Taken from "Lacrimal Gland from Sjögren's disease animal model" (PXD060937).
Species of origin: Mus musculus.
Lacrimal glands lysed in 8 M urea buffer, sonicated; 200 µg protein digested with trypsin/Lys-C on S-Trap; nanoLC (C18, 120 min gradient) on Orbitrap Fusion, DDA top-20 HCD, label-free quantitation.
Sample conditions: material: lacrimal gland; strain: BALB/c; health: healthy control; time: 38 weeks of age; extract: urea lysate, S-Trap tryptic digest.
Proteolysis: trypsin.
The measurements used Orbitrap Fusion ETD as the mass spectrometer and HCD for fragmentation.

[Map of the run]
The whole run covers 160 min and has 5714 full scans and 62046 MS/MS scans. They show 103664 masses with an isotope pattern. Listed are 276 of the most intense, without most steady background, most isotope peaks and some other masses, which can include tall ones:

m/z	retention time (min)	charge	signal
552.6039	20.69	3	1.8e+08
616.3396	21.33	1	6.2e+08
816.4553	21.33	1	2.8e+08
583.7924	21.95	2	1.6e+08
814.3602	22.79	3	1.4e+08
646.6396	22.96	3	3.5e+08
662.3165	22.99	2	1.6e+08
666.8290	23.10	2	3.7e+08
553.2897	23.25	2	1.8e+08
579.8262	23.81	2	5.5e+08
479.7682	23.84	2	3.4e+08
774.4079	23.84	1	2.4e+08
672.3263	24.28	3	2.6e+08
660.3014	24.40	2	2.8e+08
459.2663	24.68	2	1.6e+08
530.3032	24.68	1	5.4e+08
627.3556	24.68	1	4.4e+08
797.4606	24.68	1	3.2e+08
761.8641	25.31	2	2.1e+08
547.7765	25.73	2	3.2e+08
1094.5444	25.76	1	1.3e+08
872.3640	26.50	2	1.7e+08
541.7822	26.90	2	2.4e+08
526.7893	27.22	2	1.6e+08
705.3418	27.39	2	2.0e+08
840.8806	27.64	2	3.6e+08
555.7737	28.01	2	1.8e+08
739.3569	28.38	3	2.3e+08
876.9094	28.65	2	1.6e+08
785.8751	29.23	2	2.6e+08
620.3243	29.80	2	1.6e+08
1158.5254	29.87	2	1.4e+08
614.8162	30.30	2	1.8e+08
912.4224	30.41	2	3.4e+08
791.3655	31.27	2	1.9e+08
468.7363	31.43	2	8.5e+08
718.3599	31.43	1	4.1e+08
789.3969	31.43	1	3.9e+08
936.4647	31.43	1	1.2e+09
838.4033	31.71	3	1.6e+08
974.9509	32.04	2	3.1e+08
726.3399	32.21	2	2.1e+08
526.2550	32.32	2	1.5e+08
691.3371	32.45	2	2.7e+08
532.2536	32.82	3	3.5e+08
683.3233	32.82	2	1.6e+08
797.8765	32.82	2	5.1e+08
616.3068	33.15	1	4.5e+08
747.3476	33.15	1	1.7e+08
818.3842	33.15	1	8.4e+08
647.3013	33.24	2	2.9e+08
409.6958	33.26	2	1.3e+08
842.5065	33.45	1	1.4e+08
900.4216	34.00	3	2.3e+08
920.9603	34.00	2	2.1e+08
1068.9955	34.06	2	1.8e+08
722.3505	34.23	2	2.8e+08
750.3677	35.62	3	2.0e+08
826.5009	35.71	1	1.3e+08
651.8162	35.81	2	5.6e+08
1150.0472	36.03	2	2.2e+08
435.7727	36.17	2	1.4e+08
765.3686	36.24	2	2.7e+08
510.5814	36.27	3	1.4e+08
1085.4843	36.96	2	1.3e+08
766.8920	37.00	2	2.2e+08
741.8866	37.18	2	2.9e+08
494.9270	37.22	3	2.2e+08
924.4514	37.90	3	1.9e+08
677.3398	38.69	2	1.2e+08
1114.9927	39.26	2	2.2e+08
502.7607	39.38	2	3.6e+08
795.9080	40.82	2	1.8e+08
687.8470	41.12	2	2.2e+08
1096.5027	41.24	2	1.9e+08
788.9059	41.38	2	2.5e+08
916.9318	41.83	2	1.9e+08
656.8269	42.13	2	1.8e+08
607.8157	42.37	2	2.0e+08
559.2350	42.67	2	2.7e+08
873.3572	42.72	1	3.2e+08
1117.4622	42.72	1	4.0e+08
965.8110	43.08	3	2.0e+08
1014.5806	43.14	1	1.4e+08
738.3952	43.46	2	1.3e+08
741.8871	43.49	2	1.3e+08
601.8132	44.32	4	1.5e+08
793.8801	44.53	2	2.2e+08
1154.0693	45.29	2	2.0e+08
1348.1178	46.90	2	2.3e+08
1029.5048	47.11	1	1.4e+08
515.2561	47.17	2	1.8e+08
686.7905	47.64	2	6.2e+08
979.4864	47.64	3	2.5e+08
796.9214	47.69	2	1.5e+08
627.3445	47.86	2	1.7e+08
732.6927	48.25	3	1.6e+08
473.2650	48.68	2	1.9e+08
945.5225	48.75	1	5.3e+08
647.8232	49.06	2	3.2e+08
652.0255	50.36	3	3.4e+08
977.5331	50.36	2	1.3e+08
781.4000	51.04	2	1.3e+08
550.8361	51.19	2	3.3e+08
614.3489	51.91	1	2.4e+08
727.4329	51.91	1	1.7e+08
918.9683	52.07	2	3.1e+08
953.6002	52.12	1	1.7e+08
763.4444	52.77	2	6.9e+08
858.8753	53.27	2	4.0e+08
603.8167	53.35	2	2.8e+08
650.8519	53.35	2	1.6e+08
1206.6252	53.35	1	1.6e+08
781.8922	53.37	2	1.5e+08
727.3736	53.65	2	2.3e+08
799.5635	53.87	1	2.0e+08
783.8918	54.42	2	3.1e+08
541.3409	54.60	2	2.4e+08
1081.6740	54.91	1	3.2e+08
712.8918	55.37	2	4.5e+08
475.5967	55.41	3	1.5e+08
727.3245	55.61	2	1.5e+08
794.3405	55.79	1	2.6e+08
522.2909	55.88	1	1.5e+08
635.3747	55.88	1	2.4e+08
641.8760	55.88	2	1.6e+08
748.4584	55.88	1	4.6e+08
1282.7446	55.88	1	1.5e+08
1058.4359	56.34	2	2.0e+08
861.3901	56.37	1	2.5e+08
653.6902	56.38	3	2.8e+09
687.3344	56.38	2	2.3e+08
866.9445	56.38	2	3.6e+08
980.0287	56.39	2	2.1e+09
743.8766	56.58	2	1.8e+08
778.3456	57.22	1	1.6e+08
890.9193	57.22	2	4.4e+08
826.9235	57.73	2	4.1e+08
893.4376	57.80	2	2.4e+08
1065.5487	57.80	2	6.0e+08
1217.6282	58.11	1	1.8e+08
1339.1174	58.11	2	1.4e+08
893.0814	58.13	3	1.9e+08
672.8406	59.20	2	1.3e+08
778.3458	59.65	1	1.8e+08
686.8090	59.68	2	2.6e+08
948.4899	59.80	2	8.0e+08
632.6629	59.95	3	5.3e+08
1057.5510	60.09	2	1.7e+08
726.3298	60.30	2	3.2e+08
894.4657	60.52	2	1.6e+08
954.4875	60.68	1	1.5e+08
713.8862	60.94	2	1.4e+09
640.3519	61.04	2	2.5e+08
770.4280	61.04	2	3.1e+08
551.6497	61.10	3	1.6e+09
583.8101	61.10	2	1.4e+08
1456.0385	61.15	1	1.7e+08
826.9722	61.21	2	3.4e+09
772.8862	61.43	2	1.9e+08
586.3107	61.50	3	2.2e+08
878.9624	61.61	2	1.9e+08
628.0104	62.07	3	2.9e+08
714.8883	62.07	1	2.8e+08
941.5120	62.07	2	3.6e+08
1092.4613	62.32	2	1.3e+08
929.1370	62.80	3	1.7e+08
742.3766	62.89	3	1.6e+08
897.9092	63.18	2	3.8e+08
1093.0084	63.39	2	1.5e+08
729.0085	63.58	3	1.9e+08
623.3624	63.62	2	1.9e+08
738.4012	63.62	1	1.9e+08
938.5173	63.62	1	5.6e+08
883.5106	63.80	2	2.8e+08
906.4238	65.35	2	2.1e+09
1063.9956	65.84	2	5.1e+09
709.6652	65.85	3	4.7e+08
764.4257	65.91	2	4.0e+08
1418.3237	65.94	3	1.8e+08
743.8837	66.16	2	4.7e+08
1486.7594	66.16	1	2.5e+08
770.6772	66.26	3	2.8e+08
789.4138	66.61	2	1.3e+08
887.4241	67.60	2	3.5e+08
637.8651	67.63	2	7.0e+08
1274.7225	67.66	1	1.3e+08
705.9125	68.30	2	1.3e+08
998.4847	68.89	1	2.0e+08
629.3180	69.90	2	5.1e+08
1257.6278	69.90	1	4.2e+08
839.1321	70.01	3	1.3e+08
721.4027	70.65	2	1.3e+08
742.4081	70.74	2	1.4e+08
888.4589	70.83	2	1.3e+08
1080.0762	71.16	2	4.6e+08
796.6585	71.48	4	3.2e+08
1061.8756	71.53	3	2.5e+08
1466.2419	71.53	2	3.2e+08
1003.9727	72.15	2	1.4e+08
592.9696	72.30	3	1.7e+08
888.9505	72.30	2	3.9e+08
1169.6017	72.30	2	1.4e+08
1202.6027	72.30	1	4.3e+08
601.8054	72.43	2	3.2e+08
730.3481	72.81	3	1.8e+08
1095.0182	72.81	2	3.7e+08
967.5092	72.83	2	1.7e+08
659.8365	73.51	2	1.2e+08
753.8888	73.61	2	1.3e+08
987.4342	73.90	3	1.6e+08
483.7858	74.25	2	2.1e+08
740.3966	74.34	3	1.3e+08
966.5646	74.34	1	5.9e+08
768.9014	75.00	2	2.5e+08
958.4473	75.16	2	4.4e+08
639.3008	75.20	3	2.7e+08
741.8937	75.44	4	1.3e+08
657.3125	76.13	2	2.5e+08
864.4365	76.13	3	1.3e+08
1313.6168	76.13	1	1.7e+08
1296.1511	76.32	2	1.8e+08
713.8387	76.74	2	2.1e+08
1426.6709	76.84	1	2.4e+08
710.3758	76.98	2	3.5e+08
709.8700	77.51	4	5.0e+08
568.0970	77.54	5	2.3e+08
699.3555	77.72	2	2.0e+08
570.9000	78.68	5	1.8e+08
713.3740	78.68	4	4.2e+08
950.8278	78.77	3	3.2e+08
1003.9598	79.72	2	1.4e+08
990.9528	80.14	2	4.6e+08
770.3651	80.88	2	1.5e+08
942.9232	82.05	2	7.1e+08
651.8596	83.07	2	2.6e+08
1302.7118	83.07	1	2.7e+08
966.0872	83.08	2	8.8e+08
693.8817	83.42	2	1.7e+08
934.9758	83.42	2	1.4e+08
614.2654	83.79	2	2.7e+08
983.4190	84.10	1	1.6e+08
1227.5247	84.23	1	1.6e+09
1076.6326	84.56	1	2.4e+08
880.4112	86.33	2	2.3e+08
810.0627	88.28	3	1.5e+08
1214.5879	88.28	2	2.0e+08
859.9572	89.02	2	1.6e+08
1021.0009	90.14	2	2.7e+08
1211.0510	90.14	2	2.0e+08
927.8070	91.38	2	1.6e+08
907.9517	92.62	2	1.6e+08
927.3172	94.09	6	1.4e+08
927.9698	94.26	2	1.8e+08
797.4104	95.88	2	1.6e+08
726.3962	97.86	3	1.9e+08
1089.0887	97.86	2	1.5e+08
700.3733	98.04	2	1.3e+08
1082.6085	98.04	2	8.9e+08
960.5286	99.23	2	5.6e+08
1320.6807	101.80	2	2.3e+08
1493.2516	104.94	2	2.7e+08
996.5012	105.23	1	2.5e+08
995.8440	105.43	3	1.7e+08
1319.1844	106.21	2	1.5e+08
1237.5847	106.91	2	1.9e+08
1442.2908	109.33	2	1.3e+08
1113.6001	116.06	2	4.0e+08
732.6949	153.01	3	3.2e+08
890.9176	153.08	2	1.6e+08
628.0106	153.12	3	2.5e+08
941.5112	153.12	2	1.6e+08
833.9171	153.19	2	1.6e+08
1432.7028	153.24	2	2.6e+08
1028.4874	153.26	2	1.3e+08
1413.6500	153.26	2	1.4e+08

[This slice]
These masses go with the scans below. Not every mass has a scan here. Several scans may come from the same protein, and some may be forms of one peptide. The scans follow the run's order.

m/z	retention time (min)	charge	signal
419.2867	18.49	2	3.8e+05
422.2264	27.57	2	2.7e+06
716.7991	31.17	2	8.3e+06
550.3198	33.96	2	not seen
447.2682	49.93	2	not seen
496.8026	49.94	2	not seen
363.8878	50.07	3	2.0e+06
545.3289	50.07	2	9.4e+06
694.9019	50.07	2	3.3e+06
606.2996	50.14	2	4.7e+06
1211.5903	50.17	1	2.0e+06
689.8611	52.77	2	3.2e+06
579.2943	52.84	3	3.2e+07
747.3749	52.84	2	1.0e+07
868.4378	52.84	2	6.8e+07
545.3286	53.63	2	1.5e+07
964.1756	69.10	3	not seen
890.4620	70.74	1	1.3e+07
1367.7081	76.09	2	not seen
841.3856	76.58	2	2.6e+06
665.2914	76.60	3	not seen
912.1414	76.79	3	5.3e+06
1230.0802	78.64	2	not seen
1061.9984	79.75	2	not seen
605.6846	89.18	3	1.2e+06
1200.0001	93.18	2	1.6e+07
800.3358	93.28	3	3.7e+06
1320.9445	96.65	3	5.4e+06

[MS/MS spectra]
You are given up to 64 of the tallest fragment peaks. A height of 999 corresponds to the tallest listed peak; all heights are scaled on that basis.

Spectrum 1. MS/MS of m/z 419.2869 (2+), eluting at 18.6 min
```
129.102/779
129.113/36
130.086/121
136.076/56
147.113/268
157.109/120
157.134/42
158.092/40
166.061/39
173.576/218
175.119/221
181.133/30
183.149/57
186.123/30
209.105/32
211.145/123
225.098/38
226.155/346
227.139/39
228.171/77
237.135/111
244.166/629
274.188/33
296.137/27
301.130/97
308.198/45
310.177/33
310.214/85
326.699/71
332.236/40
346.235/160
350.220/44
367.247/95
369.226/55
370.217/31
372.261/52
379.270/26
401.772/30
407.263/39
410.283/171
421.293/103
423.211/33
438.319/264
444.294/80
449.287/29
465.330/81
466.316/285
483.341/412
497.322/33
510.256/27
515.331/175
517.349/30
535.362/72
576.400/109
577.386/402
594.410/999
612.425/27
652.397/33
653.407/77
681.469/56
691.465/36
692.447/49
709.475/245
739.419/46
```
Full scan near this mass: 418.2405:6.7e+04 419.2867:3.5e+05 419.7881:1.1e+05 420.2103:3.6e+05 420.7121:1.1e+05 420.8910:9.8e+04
Proposed sequence: RPLVKPK
Estimated probability: 0.50
Close rivals: RPIVKPK (confidence 0.50)
These differ only by I and L, which have the same mass.
Marked peaks, taking the likeliest candidate: [(129.102, "y1-18"), (129.113, "a1"), (130.086, "y1-17"), (147.113, "y1"), (183.149, "int PL-28"), (211.145, "int PL"), (226.155, "y2-18"), (227.139, "y2-17"), (228.171, "int VK"), (237.135, "b2-17"), (244.166, "y2"), (310.214, "int PLV"), (346.235, "b6(2+)"), (350.220, "b3-17"), (367.247, "b3"), (372.261, "y3"), (410.283, "precursor-18(2+)"), (438.319, "a4"), (449.287, "b4-17"), (466.316, "b4"), (535.362, "int PLVKP"), (576.400, "b5-18"), (577.386, "b5-17"), (594.410, "b5"), (681.469, "y6"), (691.465, "b6")]

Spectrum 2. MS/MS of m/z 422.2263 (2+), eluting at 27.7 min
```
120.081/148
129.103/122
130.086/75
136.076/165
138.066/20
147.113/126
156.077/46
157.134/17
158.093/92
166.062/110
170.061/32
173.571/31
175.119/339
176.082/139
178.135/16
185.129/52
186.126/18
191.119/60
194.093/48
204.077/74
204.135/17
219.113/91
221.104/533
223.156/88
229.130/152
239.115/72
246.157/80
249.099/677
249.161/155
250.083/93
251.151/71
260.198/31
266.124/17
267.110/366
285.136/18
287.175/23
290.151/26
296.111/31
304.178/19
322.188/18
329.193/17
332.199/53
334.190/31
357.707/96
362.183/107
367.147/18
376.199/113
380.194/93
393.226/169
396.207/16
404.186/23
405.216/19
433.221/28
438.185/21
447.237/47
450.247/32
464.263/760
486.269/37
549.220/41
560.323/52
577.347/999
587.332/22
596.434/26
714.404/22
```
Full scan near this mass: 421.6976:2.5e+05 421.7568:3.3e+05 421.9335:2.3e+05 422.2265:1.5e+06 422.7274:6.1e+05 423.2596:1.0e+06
Proposed sequence: EHLAFAR
Estimated probability: 0.99
Close rivals: -
Marked peaks: [(120.081, "imm(F)"), (157.134, "int LA-28"), (158.093, "y1-17"), (175.119, "y1"), (185.129, "int LA"), (191.119, "int AF-28"), (219.113, "int AF"), (223.156, "int HL-28"), (229.130, "y2-17"), (239.115, "a2"), (246.157, "y2"), (249.099, "b2-18"), (251.151, "int HL"), (267.110, "b2"), (290.151, "int AFA"), (322.188, "int HLA"), (332.199, "int LAF"), (357.707, "y6(2+)"), (362.183, "b3-18"), (376.199, "y3-17"), (380.194, "b3"), (393.226, "y3"), (433.221, "b4-18"), (447.237, "y4-17"), (464.263, "y4"), (560.323, "y5-17"), (577.347, "y5"), (714.404, "y6")]

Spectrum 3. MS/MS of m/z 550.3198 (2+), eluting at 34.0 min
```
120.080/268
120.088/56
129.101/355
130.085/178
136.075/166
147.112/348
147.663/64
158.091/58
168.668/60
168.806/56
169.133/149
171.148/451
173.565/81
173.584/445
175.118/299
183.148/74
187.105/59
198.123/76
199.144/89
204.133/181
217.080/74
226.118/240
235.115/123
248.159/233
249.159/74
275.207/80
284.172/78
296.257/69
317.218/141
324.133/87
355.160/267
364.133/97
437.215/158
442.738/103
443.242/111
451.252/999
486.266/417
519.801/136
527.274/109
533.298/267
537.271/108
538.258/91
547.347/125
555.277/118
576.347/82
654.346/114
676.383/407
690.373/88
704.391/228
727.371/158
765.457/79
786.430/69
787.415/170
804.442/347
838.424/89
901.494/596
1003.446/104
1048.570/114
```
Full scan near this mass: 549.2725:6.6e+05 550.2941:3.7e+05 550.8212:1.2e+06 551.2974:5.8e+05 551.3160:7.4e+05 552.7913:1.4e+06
Proposed sequence: VVPQESLVTK
Estimated probability: 0.99
Close rivals: -
Marked peaks: [(129.101, "y1-18"), (130.085, "y1-17"), (147.112, "y1"), (171.148, "a2"), (199.144, "b2"), (248.159, "y2"), (355.160, "int PQE"), (442.738, "y8-17(2+)"), (443.242, "y8-17(2+) M+1"), (451.252, "y8(2+)"), (547.347, "y5"), (555.277, "int PQESL"), (654.346, "int PQESLV"), (676.383, "y6"), (786.430, "y7-18"), (787.415, "y7-17"), (804.442, "y7"), (901.494, "y8")]

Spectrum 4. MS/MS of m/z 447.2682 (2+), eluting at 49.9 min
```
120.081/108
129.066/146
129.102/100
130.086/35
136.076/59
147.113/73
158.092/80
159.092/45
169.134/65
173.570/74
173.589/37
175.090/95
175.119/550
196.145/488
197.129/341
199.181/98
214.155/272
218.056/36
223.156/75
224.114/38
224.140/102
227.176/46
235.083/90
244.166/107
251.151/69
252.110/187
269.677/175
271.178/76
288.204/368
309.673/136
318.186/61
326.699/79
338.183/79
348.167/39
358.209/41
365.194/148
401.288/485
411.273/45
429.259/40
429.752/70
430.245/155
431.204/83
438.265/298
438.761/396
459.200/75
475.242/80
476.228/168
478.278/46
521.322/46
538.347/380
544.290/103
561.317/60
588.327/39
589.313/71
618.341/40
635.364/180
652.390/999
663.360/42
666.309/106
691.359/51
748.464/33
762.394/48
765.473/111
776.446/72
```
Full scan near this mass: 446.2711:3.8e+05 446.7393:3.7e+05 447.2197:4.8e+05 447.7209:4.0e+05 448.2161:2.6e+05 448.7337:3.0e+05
Proposed sequence: QINHILR
Estimated probability: 0.99
Close rivals: -
Marked peaks: [(158.092, "y1-17"), (175.119, "y1"), (199.181, "int IL-28"), (214.155, "a2"), (223.156, "int HI-28"), (224.114, "int NH-28"), (224.140, "b2-18"), (227.176, "int IL"), (251.151, "int HI"), (252.110, "int NH"), (269.677, "y4(2+)"), (271.178, "y2-17"), (288.204, "y2"), (318.186, "y5-17(2+)"), (326.699, "y5(2+)"), (338.183, "b3-18"), (365.194, "int INH"), (401.288, "y3"), (438.265, "precursor-18(2+)"), (438.761, "precursor-17(2+)"), (475.242, "b4-18"), (476.228, "b4-17"), (478.278, "int INHI"), (521.322, "y4-17"), (538.347, "y4"), (588.327, "b5-18"), (589.313, "b5-17"), (635.364, "y5-17"), (652.390, "y5"), (765.473, "y6")]

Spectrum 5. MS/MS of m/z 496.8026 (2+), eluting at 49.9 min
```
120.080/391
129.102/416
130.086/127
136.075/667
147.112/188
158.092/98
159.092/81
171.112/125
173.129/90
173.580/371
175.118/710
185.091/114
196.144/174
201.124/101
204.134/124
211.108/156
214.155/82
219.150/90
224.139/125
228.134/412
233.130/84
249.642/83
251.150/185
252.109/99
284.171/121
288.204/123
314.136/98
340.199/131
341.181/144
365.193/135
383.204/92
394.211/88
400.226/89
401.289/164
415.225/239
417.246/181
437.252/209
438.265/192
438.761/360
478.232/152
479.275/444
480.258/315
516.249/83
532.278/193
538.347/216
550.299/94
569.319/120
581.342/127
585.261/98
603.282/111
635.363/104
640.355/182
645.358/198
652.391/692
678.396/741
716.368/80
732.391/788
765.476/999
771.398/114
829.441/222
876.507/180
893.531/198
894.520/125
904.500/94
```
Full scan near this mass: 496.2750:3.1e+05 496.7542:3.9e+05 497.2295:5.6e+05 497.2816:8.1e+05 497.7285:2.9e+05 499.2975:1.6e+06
Against scan 4, the neutral mass is about 99.07 Da heavier. Shared peaks include that scan's y1, y2, y3, y4, y5 and y6.
Proposed sequence: VQINHILR
Estimated probability: 0.99
Close rivals: -
Marked peaks: [(158.092, "y1-17"), (175.118, "y1"), (211.108, "b2-17"), (228.134, "b2"), (288.204, "y2"), (365.193, "int INH"), (401.289, "y3"), (437.252, "b4-18"), (438.761, "y7-17(2+)"), (538.347, "y4"), (635.363, "y5-17"), (652.391, "y5"), (765.476, "y6"), (876.507, "y7-17"), (893.531, "y7")]

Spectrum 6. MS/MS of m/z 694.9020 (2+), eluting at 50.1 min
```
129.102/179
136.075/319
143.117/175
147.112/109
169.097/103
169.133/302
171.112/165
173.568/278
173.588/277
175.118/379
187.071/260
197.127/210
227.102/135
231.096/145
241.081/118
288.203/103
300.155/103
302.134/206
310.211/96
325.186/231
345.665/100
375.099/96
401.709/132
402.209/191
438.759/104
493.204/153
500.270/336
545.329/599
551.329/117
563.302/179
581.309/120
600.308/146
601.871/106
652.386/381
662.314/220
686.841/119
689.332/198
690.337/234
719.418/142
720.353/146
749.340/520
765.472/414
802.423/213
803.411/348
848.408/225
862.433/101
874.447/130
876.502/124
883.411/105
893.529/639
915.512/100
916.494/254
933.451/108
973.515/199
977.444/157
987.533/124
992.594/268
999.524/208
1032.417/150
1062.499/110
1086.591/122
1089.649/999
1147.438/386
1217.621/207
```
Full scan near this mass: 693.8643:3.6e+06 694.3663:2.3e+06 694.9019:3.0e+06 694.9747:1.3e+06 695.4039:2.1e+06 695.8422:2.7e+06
Relative to scan 5, this peptide measures about 396.20 Da heavier. Shared peaks include that scan's y1, y2, y5, y6 and y7.
Proposed sequence: GELPVQINHILR
Estimated probability: 0.99
Close rivals: -
Marked peaks: [(175.118, "y1"), (187.071, "b2"), (288.203, "y2"), (300.155, "b3"), (310.211, "int LPV"), (325.186, "int PVQ"), (438.759, "y7-17(2+)"), (545.329, "y9(2+)"), (601.871, "y10(2+)"), (652.386, "y5"), (765.472, "y6"), (876.502, "y7-17"), (893.529, "y7"), (992.594, "y8"), (1089.649, "y9")]

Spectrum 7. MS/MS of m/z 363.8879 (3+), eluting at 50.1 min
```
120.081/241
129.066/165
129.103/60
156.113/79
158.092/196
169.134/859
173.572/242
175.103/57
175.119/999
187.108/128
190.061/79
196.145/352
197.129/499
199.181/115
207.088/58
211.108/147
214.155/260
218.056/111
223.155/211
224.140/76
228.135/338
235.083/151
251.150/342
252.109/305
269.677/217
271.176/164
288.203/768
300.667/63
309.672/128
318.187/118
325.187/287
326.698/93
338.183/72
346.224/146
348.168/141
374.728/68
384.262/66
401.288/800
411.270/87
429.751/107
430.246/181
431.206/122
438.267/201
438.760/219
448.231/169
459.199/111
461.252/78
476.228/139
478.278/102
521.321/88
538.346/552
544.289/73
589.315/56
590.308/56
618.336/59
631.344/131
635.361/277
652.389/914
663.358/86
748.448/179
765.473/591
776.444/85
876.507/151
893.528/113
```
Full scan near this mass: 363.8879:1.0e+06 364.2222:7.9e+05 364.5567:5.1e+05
Against scan 5, the neutral mass is about 97.05 Da heavier. The peaks in common include that scan's y1, y2, y3, y4, y5, y6 and y7. Moved by the same mass: that scan's b2 to 325.187 (b3 here).
Proposed sequence: PVQINHILR
Estimated probability: 0.99
Close rivals: -
Marked peaks: [(158.092, "y1-17"), (169.134, "a2"), (175.119, "y1"), (197.129, "b2"), (223.155, "int HI-28"), (228.135, "int VQ"), (251.150, "int HI"), (252.109, "int NH"), (269.677, "y4(2+)"), (271.176, "y2-17"), (288.203, "y2"), (318.187, "y5-17(2+)"), (325.187, "b3"), (326.698, "y5(2+)"), (374.728, "y6-17(2+)"), (384.262, "y3-17"), (401.288, "y3"), (438.267, "b4"), (438.760, "y7-17(2+)"), (478.278, "int INHI"), (521.321, "y4-17"), (538.346, "y4"), (635.361, "y5-17"), (652.389, "y5"), (748.448, "y6-17"), (765.473, "y6"), (876.507, "y7-17"), (893.528, "y7")]

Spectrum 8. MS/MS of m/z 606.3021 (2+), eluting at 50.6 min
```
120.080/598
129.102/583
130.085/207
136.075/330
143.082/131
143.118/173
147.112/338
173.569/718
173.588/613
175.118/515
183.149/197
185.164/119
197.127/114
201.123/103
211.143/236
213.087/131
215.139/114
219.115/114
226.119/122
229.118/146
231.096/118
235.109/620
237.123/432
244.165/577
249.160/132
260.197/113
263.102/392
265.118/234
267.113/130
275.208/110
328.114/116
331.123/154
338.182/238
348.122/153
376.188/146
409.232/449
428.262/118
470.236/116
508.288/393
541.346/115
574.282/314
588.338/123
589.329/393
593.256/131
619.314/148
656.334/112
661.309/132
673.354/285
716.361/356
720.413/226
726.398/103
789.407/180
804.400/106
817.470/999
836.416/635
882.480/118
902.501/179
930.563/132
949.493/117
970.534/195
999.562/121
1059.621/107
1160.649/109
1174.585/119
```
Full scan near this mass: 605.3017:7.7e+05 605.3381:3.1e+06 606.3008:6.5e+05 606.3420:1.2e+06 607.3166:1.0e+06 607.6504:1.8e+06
Proposed sequence: DFIYVSQDPK
Estimated probability: 0.99
Close rivals: -
Marked peaks: [(120.080, "imm(F)"), (129.102, "y1-18"), (130.085, "y1-17"), (136.075, "imm(Y)"), (147.112, "y1"), (235.109, "a2"), (244.165, "y2"), (263.102, "b2"), (331.123, "int SQD"), (376.188, "b3"), (574.282, "y5"), (656.334, "y6-17"), (673.354, "y6"), (836.416, "y7"), (949.493, "y8")]

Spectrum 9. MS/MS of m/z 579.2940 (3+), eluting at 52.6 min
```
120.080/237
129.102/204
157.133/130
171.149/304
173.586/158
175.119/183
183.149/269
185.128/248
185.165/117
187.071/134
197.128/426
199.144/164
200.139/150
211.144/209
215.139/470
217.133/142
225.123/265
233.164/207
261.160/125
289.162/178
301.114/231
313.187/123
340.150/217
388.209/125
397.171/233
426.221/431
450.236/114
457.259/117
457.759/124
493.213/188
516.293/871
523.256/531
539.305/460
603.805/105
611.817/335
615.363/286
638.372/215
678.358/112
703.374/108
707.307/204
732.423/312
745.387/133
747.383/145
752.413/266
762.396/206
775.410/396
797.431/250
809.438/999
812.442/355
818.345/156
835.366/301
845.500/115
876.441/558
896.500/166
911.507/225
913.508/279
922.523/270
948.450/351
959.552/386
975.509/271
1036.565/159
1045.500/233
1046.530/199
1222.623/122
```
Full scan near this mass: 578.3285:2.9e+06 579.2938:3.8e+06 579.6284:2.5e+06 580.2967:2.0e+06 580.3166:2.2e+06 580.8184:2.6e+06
Proposed sequence: ELDGVGENLGNVIHNR
Estimated probability: 0.99
Close rivals: -
Marked peaks: [(175.119, "y1"), (215.139, "a2"), (225.123, "b2-18"), (289.162, "y2"), (301.114, "int GEN"), (340.150, "b3-18"), (397.171, "b4-18"), (426.221, "y3"), (539.305, "y4"), (611.817, "y11(2+)"), (638.372, "y5"), (747.383, "y14(2+)"), (752.413, "y6"), (809.438, "y7"), (922.523, "y8"), (1036.565, "y9"), (1222.623, "y11")]

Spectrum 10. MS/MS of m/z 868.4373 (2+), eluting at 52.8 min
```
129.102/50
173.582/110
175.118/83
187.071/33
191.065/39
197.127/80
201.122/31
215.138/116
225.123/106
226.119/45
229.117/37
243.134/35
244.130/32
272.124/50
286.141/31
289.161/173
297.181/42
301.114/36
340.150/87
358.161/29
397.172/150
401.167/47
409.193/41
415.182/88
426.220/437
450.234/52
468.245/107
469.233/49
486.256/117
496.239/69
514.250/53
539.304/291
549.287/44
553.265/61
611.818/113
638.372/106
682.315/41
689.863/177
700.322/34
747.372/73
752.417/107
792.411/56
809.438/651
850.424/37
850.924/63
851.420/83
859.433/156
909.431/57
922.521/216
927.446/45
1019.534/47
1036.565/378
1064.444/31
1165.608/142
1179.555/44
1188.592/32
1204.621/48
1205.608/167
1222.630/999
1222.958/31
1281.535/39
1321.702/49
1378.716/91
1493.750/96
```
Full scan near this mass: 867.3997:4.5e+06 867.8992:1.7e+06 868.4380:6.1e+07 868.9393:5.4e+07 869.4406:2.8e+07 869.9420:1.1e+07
Same neutral mass as scan 9, in a different charge state and at about the same time. The peaks in common include that scan's y5, y6, y7, y8, y9, y11, y11(2+) and y14(2+).
Proposed sequence: ELDGVGENLGNVIHNR
Estimated probability: 0.99
Close rivals: -
Marked peaks: [(175.118, "y1"), (187.071, "int GE"), (201.122, "int LD-28"), (215.138, "a2"), (225.123, "b2-18"), (229.117, "int LD"), (243.134, "b2"), (272.124, "int DGV"), (286.141, "int LDG"), (289.161, "y2"), (301.114, "int GEN"), (340.150, "b3-18"), (358.161, "b3"), (397.172, "b4-18"), (409.193, "y3-17"), (415.182, "b4"), (426.220, "y3"), (486.256, "a5"), (496.239, "b5-18"), (514.250, "b5"), (539.304, "y4"), (553.265, "b6-18"), (611.818, "y11(2+)"), (638.372, "y5"), (689.863, "y13(2+)"), (700.322, "b7"), (747.372, "y14(2+)"), (752.417, "y6"), (792.411, "y7-17"), (809.438, "y7"), (859.433, "precursor-18(2+)"), (909.431, "b9-18"), (922.521, "y8"), (927.446, "b9"), (1019.534, "y9-17"), (1036.565, "y9"), (1165.608, "y10"), (1179.555, "b12-18"), (1204.621, "y11-18"), (1205.608, "y11-17"), (1222.630, "y11"), (1321.702, "y12"), (1378.716, "y13"), (1493.750, "y14")]

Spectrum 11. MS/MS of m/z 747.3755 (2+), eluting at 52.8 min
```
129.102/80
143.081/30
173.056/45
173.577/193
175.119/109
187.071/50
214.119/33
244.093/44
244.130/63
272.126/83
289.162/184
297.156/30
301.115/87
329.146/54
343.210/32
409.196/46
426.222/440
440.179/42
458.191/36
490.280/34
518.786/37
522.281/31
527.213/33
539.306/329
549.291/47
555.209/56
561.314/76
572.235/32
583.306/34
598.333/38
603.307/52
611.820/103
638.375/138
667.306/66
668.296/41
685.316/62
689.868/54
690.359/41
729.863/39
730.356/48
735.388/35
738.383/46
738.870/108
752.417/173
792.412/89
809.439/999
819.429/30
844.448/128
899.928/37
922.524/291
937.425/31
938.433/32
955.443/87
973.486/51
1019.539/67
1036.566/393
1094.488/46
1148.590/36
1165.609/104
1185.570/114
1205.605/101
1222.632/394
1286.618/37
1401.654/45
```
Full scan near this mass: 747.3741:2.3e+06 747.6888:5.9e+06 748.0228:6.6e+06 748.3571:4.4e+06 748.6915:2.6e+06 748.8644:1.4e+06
Compared with scan 10, this peptide measures about 242.12 Da lighter. The two peak together, so the shorter may have broken off the longer in the ion source. Recurring here: that scan's y6, y7, y8, y9, y10, y11, y11(2+) and y13(2+). Moved by the same mass: scan 10's b4 to 173.056 (b2 here), b5 to 272.126 (b3 here), b7 to 458.191 (b5 here), b9 to 685.316 (b7 here).
Proposed sequence: DGVGENLGNVIHNR
Estimated probability: 0.99
Close rivals: -
Marked peaks: [(173.056, "b2"), (175.119, "y1"), (187.071, "int GE"), (214.119, "int NV"), (244.093, "int EN"), (244.130, "a3"), (272.126, "b3"), (289.162, "y2"), (301.115, "int GEN"), (329.146, "b4"), (409.196, "y3-17"), (426.222, "y3"), (440.179, "b5-18"), (458.191, "b5"), (518.786, "y9(2+)"), (522.281, "y4-17"), (539.306, "y4"), (555.209, "b6-17"), (572.235, "b6"), (583.306, "y10(2+)"), (611.820, "y11(2+)"), (638.375, "y5"), (667.306, "b7-18"), (668.296, "b7-17"), (685.316, "b7"), (689.868, "y13(2+)"), (735.388, "y6-17"), (738.870, "precursor-17(2+)"), (752.417, "y6"), (792.412, "y7-17"), (809.439, "y7"), (922.524, "y8"), (955.443, "b10"), (1019.539, "y9-17"), (1036.566, "y9"), (1148.590, "y10-17"), (1165.609, "y10"), (1222.632, "y11")]

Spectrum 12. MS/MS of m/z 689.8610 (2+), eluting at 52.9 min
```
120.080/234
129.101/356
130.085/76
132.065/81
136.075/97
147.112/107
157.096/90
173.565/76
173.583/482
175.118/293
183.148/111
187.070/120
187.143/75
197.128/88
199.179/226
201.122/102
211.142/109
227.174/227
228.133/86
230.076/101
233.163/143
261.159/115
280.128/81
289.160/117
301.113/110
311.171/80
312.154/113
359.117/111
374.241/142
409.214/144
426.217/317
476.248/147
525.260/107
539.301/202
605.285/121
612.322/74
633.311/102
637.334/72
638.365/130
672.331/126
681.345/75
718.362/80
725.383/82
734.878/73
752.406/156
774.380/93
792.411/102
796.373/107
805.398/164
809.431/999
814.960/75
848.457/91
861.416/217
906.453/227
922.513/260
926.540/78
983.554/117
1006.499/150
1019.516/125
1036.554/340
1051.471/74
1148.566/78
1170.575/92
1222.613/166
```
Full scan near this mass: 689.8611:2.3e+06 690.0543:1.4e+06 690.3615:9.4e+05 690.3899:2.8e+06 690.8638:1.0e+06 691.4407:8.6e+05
Relative to scan 11, the neutral mass is about 115.03 Da lighter. The peaks in common include scan 11's y3, y4, y5, y6, y7, y8, y9 and y11. Moved by the same mass: that scan's b3 to 157.096 (b2 here).
Proposed sequence: GVGENLGNVIHNR
Estimated probability: 0.99
Close rivals: -
Marked peaks: [(129.101, "a2"), (157.096, "b2"), (175.118, "y1"), (289.160, "y2"), (301.113, "int GEN"), (426.217, "y3"), (539.301, "y4"), (638.365, "y5"), (681.345, "precursor-17(2+)"), (752.406, "y6"), (792.411, "y7-17"), (809.431, "y7"), (922.513, "y8"), (1019.516, "y9-17"), (1036.554, "y9"), (1148.566, "y10-17"), (1222.613, "y11")]

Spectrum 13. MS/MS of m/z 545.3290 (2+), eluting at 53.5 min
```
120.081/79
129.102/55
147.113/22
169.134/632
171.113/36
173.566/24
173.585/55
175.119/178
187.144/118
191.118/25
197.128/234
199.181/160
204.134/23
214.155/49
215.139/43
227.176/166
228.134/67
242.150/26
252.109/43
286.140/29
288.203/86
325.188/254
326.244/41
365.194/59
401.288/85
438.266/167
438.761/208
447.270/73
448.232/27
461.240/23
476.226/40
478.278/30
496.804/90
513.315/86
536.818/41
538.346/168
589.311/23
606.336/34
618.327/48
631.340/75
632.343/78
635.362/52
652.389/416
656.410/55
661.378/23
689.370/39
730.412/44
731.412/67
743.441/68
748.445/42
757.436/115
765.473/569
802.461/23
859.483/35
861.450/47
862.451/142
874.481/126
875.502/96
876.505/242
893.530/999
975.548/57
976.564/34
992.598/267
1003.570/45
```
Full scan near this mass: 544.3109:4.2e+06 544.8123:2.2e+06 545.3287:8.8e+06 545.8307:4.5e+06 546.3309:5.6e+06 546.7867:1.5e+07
Same neutral mass as scan 7, in a different charge state, but 3 min later. The peaks in common include that scan's b3, y1, y2, y3, y4, y5, y6 and y7.
Proposed sequence: PVQINHILR
Estimated probability: 0.99
Close rivals: -
Marked peaks: [(169.134, "a2"), (175.119, "y1"), (197.128, "b2"), (199.181, "int IL-28"), (214.155, "int QI-28"), (227.176, "int IL"), (228.134, "int VQ"), (242.150, "int QI"), (252.109, "int NH"), (288.203, "y2"), (325.188, "b3"), (365.194, "int INH"), (401.288, "y3"), (438.761, "y7-17(2+)"), (447.270, "y7(2+)"), (478.278, "int INHI"), (496.804, "y8(2+)"), (536.818, "precursor-17(2+)"), (538.346, "y4"), (635.362, "y5-17"), (652.389, "y5"), (661.378, "a6"), (689.370, "b6"), (748.445, "y6-17"), (765.473, "y6"), (802.461, "b7"), (876.505, "y7-17"), (893.530, "y7"), (992.598, "y8")]

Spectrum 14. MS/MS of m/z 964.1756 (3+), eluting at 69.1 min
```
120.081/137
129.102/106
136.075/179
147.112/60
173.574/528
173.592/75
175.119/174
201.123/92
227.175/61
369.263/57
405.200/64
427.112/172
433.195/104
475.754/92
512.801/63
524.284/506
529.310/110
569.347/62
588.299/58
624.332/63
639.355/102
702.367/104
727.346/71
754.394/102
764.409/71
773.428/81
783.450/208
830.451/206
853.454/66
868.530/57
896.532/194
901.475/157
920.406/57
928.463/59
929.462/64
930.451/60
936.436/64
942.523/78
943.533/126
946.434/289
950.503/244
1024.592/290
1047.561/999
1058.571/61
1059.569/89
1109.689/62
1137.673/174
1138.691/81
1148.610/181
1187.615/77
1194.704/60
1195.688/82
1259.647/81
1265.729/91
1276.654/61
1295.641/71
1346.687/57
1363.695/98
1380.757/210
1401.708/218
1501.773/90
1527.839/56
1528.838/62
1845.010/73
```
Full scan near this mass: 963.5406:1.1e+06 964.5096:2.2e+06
Proposed sequence: RVLSQAGALQLGADFSQTPPVDDVLHR
Estimated probability: 0.99
Close rivals: -
Marked peaks: [(120.081, "b2-17(2+)"), (175.119, "y1"), (201.123, "int LS"), (369.263, "b3"), (475.754, "y8(2+)"), (512.801, "b10(2+)"), (524.284, "y9(2+)"), (569.347, "b11(2+)"), (639.355, "y5"), (754.394, "y6"), (764.409, "b15(2+)"), (783.450, "b8"), (853.454, "y7"), (896.532, "b9"), (950.503, "y8"), (1024.592, "b10"), (1047.561, "y9"), (1137.673, "b11"), (1148.610, "y10"), (1194.704, "b12"), (1259.647, "y11-17"), (1265.729, "b13"), (1276.654, "y11"), (1346.687, "y12-17"), (1363.695, "y12"), (1380.757, "b14"), (1527.839, "b15"), (1528.838, "b15 M+1")]

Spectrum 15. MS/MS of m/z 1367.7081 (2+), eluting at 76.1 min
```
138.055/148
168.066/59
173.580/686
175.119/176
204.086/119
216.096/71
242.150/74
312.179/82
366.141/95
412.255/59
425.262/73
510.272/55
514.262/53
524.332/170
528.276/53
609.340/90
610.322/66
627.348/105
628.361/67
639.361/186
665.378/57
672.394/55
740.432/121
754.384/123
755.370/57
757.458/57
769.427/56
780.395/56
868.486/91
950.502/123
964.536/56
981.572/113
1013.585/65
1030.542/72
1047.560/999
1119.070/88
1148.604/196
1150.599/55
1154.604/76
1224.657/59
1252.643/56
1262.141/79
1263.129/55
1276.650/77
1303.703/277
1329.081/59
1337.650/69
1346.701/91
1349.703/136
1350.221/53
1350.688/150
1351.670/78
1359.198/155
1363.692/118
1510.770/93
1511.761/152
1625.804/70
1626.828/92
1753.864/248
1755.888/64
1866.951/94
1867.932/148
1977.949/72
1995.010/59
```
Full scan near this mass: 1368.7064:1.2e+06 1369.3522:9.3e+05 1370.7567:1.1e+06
Relative to scan 14, this peptide measures about 156.10 Da lighter. Recurring here: scan 14's y1, y5, y6, y8, y9, y10, y11 and y12. Moved by the same mass: that scan's b8 to 627.348 (b7 here), b9 to 740.432 (b8 here), b10 to 868.486 (b9 here), b11 to 981.572 (b10 here), b14 to 1224.657 (b13 here).
Proposed sequence: VLSQAGALQLGADFSQTPPVDDVLHR
Estimated probability: 0.99
Close rivals: -
Marked peaks: [(175.119, "y1"), (216.096, "int SQ"), (242.150, "int LQ"), (312.179, "y2"), (412.255, "int LQLG"), (425.262, "y3"), (524.332, "y4"), (609.340, "b7-18"), (610.322, "b7-17"), (627.348, "b7"), (639.361, "y5"), (740.432, "b8"), (754.384, "y6"), (868.486, "b9"), (950.502, "y8"), (964.536, "b10-17"), (981.572, "b10"), (1030.542, "y9-17"), (1047.560, "y9"), (1148.604, "y10"), (1224.657, "b13"), (1252.643, "y24-18(2+)"), (1276.650, "y11"), (1359.198, "precursor-17(2+)"), (1363.692, "y12"), (1510.770, "y13"), (1511.761, "y13 M+1"), (1625.804, "y14"), (1753.864, "y16"), (1866.951, "y17"), (1977.949, "y18-17"), (1995.010, "y18")]

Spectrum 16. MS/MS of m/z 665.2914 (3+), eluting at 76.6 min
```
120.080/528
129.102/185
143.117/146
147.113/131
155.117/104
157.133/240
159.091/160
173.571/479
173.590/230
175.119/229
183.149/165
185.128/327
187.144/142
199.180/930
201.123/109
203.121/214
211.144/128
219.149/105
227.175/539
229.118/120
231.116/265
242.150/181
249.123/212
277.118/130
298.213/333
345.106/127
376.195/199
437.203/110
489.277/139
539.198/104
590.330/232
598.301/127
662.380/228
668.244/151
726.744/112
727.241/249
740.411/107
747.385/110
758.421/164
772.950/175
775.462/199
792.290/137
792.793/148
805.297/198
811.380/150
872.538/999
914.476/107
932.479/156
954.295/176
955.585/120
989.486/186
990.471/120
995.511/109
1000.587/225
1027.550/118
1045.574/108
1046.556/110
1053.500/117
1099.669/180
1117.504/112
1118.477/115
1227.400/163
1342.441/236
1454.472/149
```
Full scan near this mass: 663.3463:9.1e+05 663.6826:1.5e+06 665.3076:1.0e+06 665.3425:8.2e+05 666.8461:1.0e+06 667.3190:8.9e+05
Proposed sequence: LLALLQDSWC(+45.99)HEENC(+45.99)K
Estimated probability: 0.99
Close rivals: -
Marked peaks: [(129.102, "y1-18"), (147.113, "y1"), (159.091, "imm(W)"), (199.180, "a2"), (227.175, "b2"), (298.213, "b3"), (539.198, "y4"), (668.244, "y5"), (726.744, "y11-18(2+)"), (727.241, "y11-17(2+)"), (792.290, "y12(2+)"), (792.793, "y12(2+) M+1"), (805.297, "y6"), (954.295, "y7"), (1227.400, "y9"), (1342.441, "y10")]

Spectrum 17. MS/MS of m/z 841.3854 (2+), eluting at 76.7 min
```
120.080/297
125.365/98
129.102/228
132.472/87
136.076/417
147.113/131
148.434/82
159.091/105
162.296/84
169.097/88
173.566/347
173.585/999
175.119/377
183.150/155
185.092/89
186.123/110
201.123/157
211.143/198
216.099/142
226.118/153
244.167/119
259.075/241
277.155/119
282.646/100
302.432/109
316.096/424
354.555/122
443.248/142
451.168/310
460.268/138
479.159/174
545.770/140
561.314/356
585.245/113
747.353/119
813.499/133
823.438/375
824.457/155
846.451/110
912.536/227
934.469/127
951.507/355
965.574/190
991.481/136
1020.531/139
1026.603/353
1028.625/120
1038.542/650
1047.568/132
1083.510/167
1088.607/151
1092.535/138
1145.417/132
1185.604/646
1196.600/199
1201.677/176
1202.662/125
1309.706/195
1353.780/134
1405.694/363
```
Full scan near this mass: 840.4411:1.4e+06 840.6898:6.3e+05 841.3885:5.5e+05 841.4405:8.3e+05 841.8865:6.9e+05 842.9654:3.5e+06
Proposed sequence: EM(+15.99)GYFSQYVTWVR
Estimated probability: 0.99
Close rivals: -
Marked peaks: [(120.080, "imm(F)"), (136.076, "imm(Y)"), (159.091, "imm(W)"), (175.119, "y1"), (201.123, "int VT"), (216.099, "int SQ"), (259.075, "b2-18"), (316.096, "b3-18"), (460.268, "y3"), (479.159, "b4-18"), (561.314, "y4"), (823.438, "y6"), (934.469, "y7-17"), (951.507, "y7"), (1020.531, "y8-18"), (1038.542, "y8"), (1185.604, "y9"), (1405.694, "y11")]

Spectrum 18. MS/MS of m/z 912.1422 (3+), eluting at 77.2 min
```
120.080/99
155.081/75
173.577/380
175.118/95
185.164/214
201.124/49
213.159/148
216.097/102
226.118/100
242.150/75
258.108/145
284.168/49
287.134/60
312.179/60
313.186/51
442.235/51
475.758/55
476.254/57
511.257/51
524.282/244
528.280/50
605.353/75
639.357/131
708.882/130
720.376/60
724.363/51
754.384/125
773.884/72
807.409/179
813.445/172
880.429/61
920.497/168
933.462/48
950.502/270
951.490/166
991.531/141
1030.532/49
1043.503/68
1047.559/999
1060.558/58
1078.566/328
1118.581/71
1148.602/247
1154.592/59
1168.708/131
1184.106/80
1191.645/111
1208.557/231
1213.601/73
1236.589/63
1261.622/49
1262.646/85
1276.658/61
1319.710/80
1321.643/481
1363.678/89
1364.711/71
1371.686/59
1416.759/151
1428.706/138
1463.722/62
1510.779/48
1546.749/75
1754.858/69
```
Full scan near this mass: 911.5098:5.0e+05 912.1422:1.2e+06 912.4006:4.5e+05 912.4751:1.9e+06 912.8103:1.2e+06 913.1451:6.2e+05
The same neutral mass as scan 15, in a different charge state. The peaks in common include that scan's y5, y6, y8, y9, y10, y11, y12 and y13.
Proposed sequence: VLSQAGALQLGADFSQTPPVDDVLHR
Estimated probability: 0.90
Close rivals: -
Marked peaks: [(120.080, "imm(F)"), (175.118, "y1"), (185.164, "a2"), (213.159, "b2"), (242.150, "int GAL"), (287.134, "int SQA"), (312.179, "y2"), (313.186, "int ALQ"), (475.758, "y8(2+)"), (524.282, "y9(2+)"), (639.357, "y5"), (754.384, "y6"), (933.462, "y8-17"), (950.502, "y8"), (1030.532, "y9-17"), (1047.559, "y9"), (1118.581, "y21(2+)"), (1148.602, "y10"), (1261.622, "y24(2+)"), (1276.658, "y11"), (1363.678, "y12"), (1510.779, "y13")]

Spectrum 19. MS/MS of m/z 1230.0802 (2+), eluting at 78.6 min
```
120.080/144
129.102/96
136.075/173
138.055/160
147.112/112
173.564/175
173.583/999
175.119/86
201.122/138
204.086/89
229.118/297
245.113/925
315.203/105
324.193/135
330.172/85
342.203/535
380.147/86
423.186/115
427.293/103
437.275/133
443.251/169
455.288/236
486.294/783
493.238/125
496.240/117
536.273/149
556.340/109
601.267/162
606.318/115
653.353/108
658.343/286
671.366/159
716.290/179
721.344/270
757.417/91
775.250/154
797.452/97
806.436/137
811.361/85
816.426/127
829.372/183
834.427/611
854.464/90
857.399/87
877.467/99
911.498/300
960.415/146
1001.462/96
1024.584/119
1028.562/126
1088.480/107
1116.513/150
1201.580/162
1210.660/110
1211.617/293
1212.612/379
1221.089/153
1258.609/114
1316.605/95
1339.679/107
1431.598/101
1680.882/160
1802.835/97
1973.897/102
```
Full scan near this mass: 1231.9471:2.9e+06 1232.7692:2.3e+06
Proposed sequence: ALASC(+45.99)HSLMQLDDGTLVGDPLEK
Estimated probability: 0.99
Close rivals: -
Marked peaks: [(129.102, "y1-18"), (147.112, "y1"), (486.294, "y4"), (658.343, "y6"), (716.290, "b7"), (757.417, "y7"), (811.361, "b8-18"), (829.372, "b8"), (960.415, "b9"), (1028.562, "y10"), (1088.480, "b10"), (1221.089, "precursor-18(2+)"), (1258.609, "y12"), (1316.605, "b12"), (1431.598, "b13"), (1973.897, "b19")]

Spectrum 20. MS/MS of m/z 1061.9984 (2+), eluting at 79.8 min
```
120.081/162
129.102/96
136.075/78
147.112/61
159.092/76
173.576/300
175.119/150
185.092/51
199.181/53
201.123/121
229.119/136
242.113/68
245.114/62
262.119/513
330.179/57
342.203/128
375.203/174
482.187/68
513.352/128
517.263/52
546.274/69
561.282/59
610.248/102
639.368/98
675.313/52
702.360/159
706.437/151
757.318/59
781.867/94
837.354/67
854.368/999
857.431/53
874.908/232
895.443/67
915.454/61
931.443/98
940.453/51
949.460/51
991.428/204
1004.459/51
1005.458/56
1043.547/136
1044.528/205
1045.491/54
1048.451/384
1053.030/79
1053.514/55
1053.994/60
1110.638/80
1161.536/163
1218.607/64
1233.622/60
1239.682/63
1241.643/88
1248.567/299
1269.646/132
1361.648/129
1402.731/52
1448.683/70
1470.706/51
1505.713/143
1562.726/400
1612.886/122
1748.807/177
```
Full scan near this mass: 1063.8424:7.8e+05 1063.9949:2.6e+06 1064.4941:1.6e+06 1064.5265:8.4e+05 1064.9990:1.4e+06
Proposed sequence: FNIWGGSLSLGHPFGATGC(+45.99)R
Estimated probability: 0.99
Close rivals: -
Marked peaks: [(120.081, "imm(F)"), (159.092, "imm(W)"), (175.119, "y1"), (201.123, "int SL"), (262.119, "b2"), (375.203, "b3"), (482.187, "y4"), (561.282, "b4"), (610.248, "y6"), (757.318, "y7"), (781.867, "y16(2+)"), (837.354, "y8-17"), (854.368, "y8"), (857.431, "b8-18"), (874.908, "y17(2+)"), (931.443, "y18(2+)"), (991.428, "y9"), (1048.451, "y10"), (1161.536, "y11"), (1241.643, "a12"), (1248.567, "y12"), (1269.646, "b12"), (1361.648, "y13"), (1448.683, "y14"), (1505.713, "y15"), (1562.726, "y16"), (1748.807, "y17")]

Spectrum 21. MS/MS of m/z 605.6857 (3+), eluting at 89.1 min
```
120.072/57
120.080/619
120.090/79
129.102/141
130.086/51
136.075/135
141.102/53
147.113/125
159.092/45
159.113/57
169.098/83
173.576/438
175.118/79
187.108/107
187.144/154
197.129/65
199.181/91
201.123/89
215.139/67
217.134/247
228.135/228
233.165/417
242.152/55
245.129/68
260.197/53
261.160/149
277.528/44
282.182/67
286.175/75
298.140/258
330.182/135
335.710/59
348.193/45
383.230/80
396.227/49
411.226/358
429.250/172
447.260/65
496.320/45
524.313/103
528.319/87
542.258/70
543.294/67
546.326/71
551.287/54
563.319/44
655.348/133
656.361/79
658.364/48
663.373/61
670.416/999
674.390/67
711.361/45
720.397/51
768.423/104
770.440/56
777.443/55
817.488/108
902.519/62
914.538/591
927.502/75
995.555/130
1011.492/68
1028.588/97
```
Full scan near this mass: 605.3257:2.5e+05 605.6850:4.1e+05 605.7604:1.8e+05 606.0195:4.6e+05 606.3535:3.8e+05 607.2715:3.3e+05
Proposed sequence: FLSVVQLNPFPAELIK
Estimated probability: 0.99
Close rivals: -
Marked peaks: [(120.080, "imm(F)"), (129.102, "y1-18"), (130.086, "y1-17"), (141.102, "int PA-28"), (147.113, "y1"), (159.113, "int SV-28"), (169.098, "int PA"), (187.108, "int SV"), (187.144, "y3(2+)"), (201.123, "int LS"), (217.134, "int PF-28"), (228.135, "int VQ"), (233.165, "a2"), (242.152, "int QL"), (245.129, "int PF"), (260.197, "y2"), (261.160, "b2"), (286.175, "int SVV"), (298.140, "int PAE"), (330.182, "b3-18"), (335.710, "y6(2+)"), (348.193, "b3"), (411.226, "int PAEL"), (429.250, "b4-18"), (447.260, "b4"), (528.319, "b5-18"), (542.258, "int PFPAE"), (546.326, "b5"), (655.348, "int PFPAEL"), (670.416, "y6"), (674.390, "b6"), (770.440, "b7-17"), (817.488, "y7"), (914.538, "y8"), (1028.588, "y9")]

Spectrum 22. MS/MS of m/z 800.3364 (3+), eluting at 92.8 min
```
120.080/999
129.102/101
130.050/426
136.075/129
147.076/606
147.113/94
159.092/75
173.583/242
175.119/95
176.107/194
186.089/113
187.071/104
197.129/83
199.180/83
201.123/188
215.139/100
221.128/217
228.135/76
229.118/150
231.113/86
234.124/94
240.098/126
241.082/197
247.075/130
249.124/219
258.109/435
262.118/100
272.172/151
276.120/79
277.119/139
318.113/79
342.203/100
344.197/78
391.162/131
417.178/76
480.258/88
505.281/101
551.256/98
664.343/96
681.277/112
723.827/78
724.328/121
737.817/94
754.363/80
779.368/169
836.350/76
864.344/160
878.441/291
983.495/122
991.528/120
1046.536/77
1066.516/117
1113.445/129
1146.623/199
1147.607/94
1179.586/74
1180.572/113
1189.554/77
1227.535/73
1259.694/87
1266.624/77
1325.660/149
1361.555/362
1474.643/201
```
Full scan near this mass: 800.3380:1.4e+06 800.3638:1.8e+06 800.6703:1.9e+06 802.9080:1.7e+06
Proposed sequence: FTLDC(+45.99)THPVEDGIMDAANFEQ
Estimated probability: 0.90
Close rivals: -
Marked peaks: [(120.080, "imm(F)"), (130.050, "y1-17"), (147.076, "y1"), (186.089, "int AN"), (187.071, "int DA"), (197.129, "int PV"), (201.123, "int LD-28"), (215.139, "int TL"), (221.128, "a2"), (229.118, "int LD"), (231.113, "b2-18"), (234.124, "int NF-28"), (247.075, "int MD"), (249.124, "b2"), (258.109, "y2-18"), (262.118, "int NF"), (276.120, "y2"), (277.119, "int FE"), (318.113, "int MDA"), (344.197, "b3-18"), (391.162, "int NFE"), (417.178, "int DGIM"), (681.277, "b12(2+)"), (737.817, "b13(2+)"), (836.350, "a7"), (864.344, "b7"), (1361.555, "b12"), (1474.643, "b13")]

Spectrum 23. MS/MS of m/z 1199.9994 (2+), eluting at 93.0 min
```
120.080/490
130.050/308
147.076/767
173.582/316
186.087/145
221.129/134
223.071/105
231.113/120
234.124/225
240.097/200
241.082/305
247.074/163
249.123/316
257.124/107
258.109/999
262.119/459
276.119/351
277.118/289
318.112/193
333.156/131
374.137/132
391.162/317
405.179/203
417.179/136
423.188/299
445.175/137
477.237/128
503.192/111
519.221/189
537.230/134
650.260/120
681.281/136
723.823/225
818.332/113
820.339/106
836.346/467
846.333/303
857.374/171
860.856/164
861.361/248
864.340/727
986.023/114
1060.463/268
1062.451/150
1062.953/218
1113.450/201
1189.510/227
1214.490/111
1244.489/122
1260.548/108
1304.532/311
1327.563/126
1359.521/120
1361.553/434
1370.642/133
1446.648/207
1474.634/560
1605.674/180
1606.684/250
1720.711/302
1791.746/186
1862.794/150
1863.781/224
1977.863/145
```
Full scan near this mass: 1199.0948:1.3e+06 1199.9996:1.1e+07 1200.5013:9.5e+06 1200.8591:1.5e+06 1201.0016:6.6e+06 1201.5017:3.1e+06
The same neutral mass as scan 22, in a different charge state and at about the same time. Recurring here: that scan's b2, b7, b12, b12(2+), b13, y1 and y2.
Proposed sequence: FTLDC(+45.99)THPVEDGIMDAANFEQ
Estimated probability: 0.99
Close rivals: -
Marked peaks: [(120.080, "imm(F)"), (130.050, "y1-17"), (147.076, "y1"), (186.087, "int AN"), (221.129, "a2"), (231.113, "b2-18"), (234.124, "int NF-28"), (247.074, "int MD"), (249.123, "b2"), (257.124, "int AAN"), (258.109, "y2-18"), (262.119, "int NF"), (276.119, "y2"), (277.118, "int FE"), (318.112, "int MDA"), (333.156, "int ANF"), (391.162, "int NFE"), (405.179, "y3-18"), (417.179, "int DGIM"), (423.188, "y3"), (477.237, "b4"), (519.221, "y4-18"), (537.230, "y4"), (681.281, "b12(2+)"), (836.346, "a7"), (846.333, "b7-18"), (860.856, "b15(2+)"), (861.361, "b15(2+) M+1"), (864.340, "b7"), (1060.463, "b9"), (1062.451, "b19(2+)"), (1062.953, "b19(2+) M+1"), (1189.510, "b10"), (1304.532, "b11"), (1361.553, "b12"), (1446.648, "a13"), (1474.634, "b13"), (1605.674, "b14"), (1606.684, "b14 M+1"), (1720.711, "b15"), (1791.746, "b16"), (1862.794, "b17")]

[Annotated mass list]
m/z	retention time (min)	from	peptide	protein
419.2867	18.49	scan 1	RPLVKPK (I or L uncertain)	Rpl32 (or a close relative)
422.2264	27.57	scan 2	EHLAFAR	Prom2
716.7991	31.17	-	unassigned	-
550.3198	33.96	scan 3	VVPQESLVTK	Prom2
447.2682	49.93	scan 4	QINHILR	Prom2
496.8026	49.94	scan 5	VQINHILR	Prom2
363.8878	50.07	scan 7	PVQINHILR	Prom2
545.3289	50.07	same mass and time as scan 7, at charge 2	PVQINHILR	Prom2
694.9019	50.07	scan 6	GELPVQINHILR	Prom2
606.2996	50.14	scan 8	DFIYVSQDPK	Hadhb
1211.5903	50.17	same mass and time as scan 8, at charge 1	DFIYVSQDPK	Hadhb
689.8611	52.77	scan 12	GVGENLGNVIHNR	Prom2
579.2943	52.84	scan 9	ELDGVGENLGNVIHNR	Prom2
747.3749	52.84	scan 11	DGVGENLGNVIHNR	Prom2
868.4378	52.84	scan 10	ELDGVGENLGNVIHNR	Prom2
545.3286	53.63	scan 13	PVQINHILR	Prom2
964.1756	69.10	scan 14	RVLSQAGALQLGADFSQTPPVDDVLHR	Prom2
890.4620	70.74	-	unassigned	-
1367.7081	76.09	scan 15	VLSQAGALQLGADFSQTPPVDDVLHR	Prom2
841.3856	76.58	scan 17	EM(+15.99)GYFSQYVTWVR	Prom2
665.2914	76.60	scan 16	LLALLQDSWC(+45.99)HEENC(+45.99)K	Prom2
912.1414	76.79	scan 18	VLSQAGALQLGADFSQTPPVDDVLHR	Prom2
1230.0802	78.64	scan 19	ALASC(+45.99)HSLMQLDDGTLVGDPLEK	Atp13a1
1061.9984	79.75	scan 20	FNIWGGSLSLGHPFGATGC(+45.99)R	Hadhb
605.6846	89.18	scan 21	FLSVVQLNPFPAELIK	Prom2
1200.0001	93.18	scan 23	FTLDC(+45.99)THPVEDGIMDAANFEQ	Rpl22
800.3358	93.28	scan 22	FTLDC(+45.99)THPVEDGIMDAANFEQ	Rpl22
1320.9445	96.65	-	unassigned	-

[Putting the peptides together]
- Scans 2, 3, 4, 5, 6, 7, 9, 10, 11, 12, 13, 14, 15, 16, 17, 18 and 21: 14 peptides of Prominin-2 (Prom2, Q3UUY6). These scans cover residues 37-43, 70-85, 225-240, 294-336, 674-683, 714-725 and 735-747 of its 835 residues.
- Scans 8 and 20: 2 peptides of Trifunctional enzyme subunit beta, mitochondrial (Hadhb, Q99JY0). These scans cover residues 340-349 and 418-437 of its 475 residues.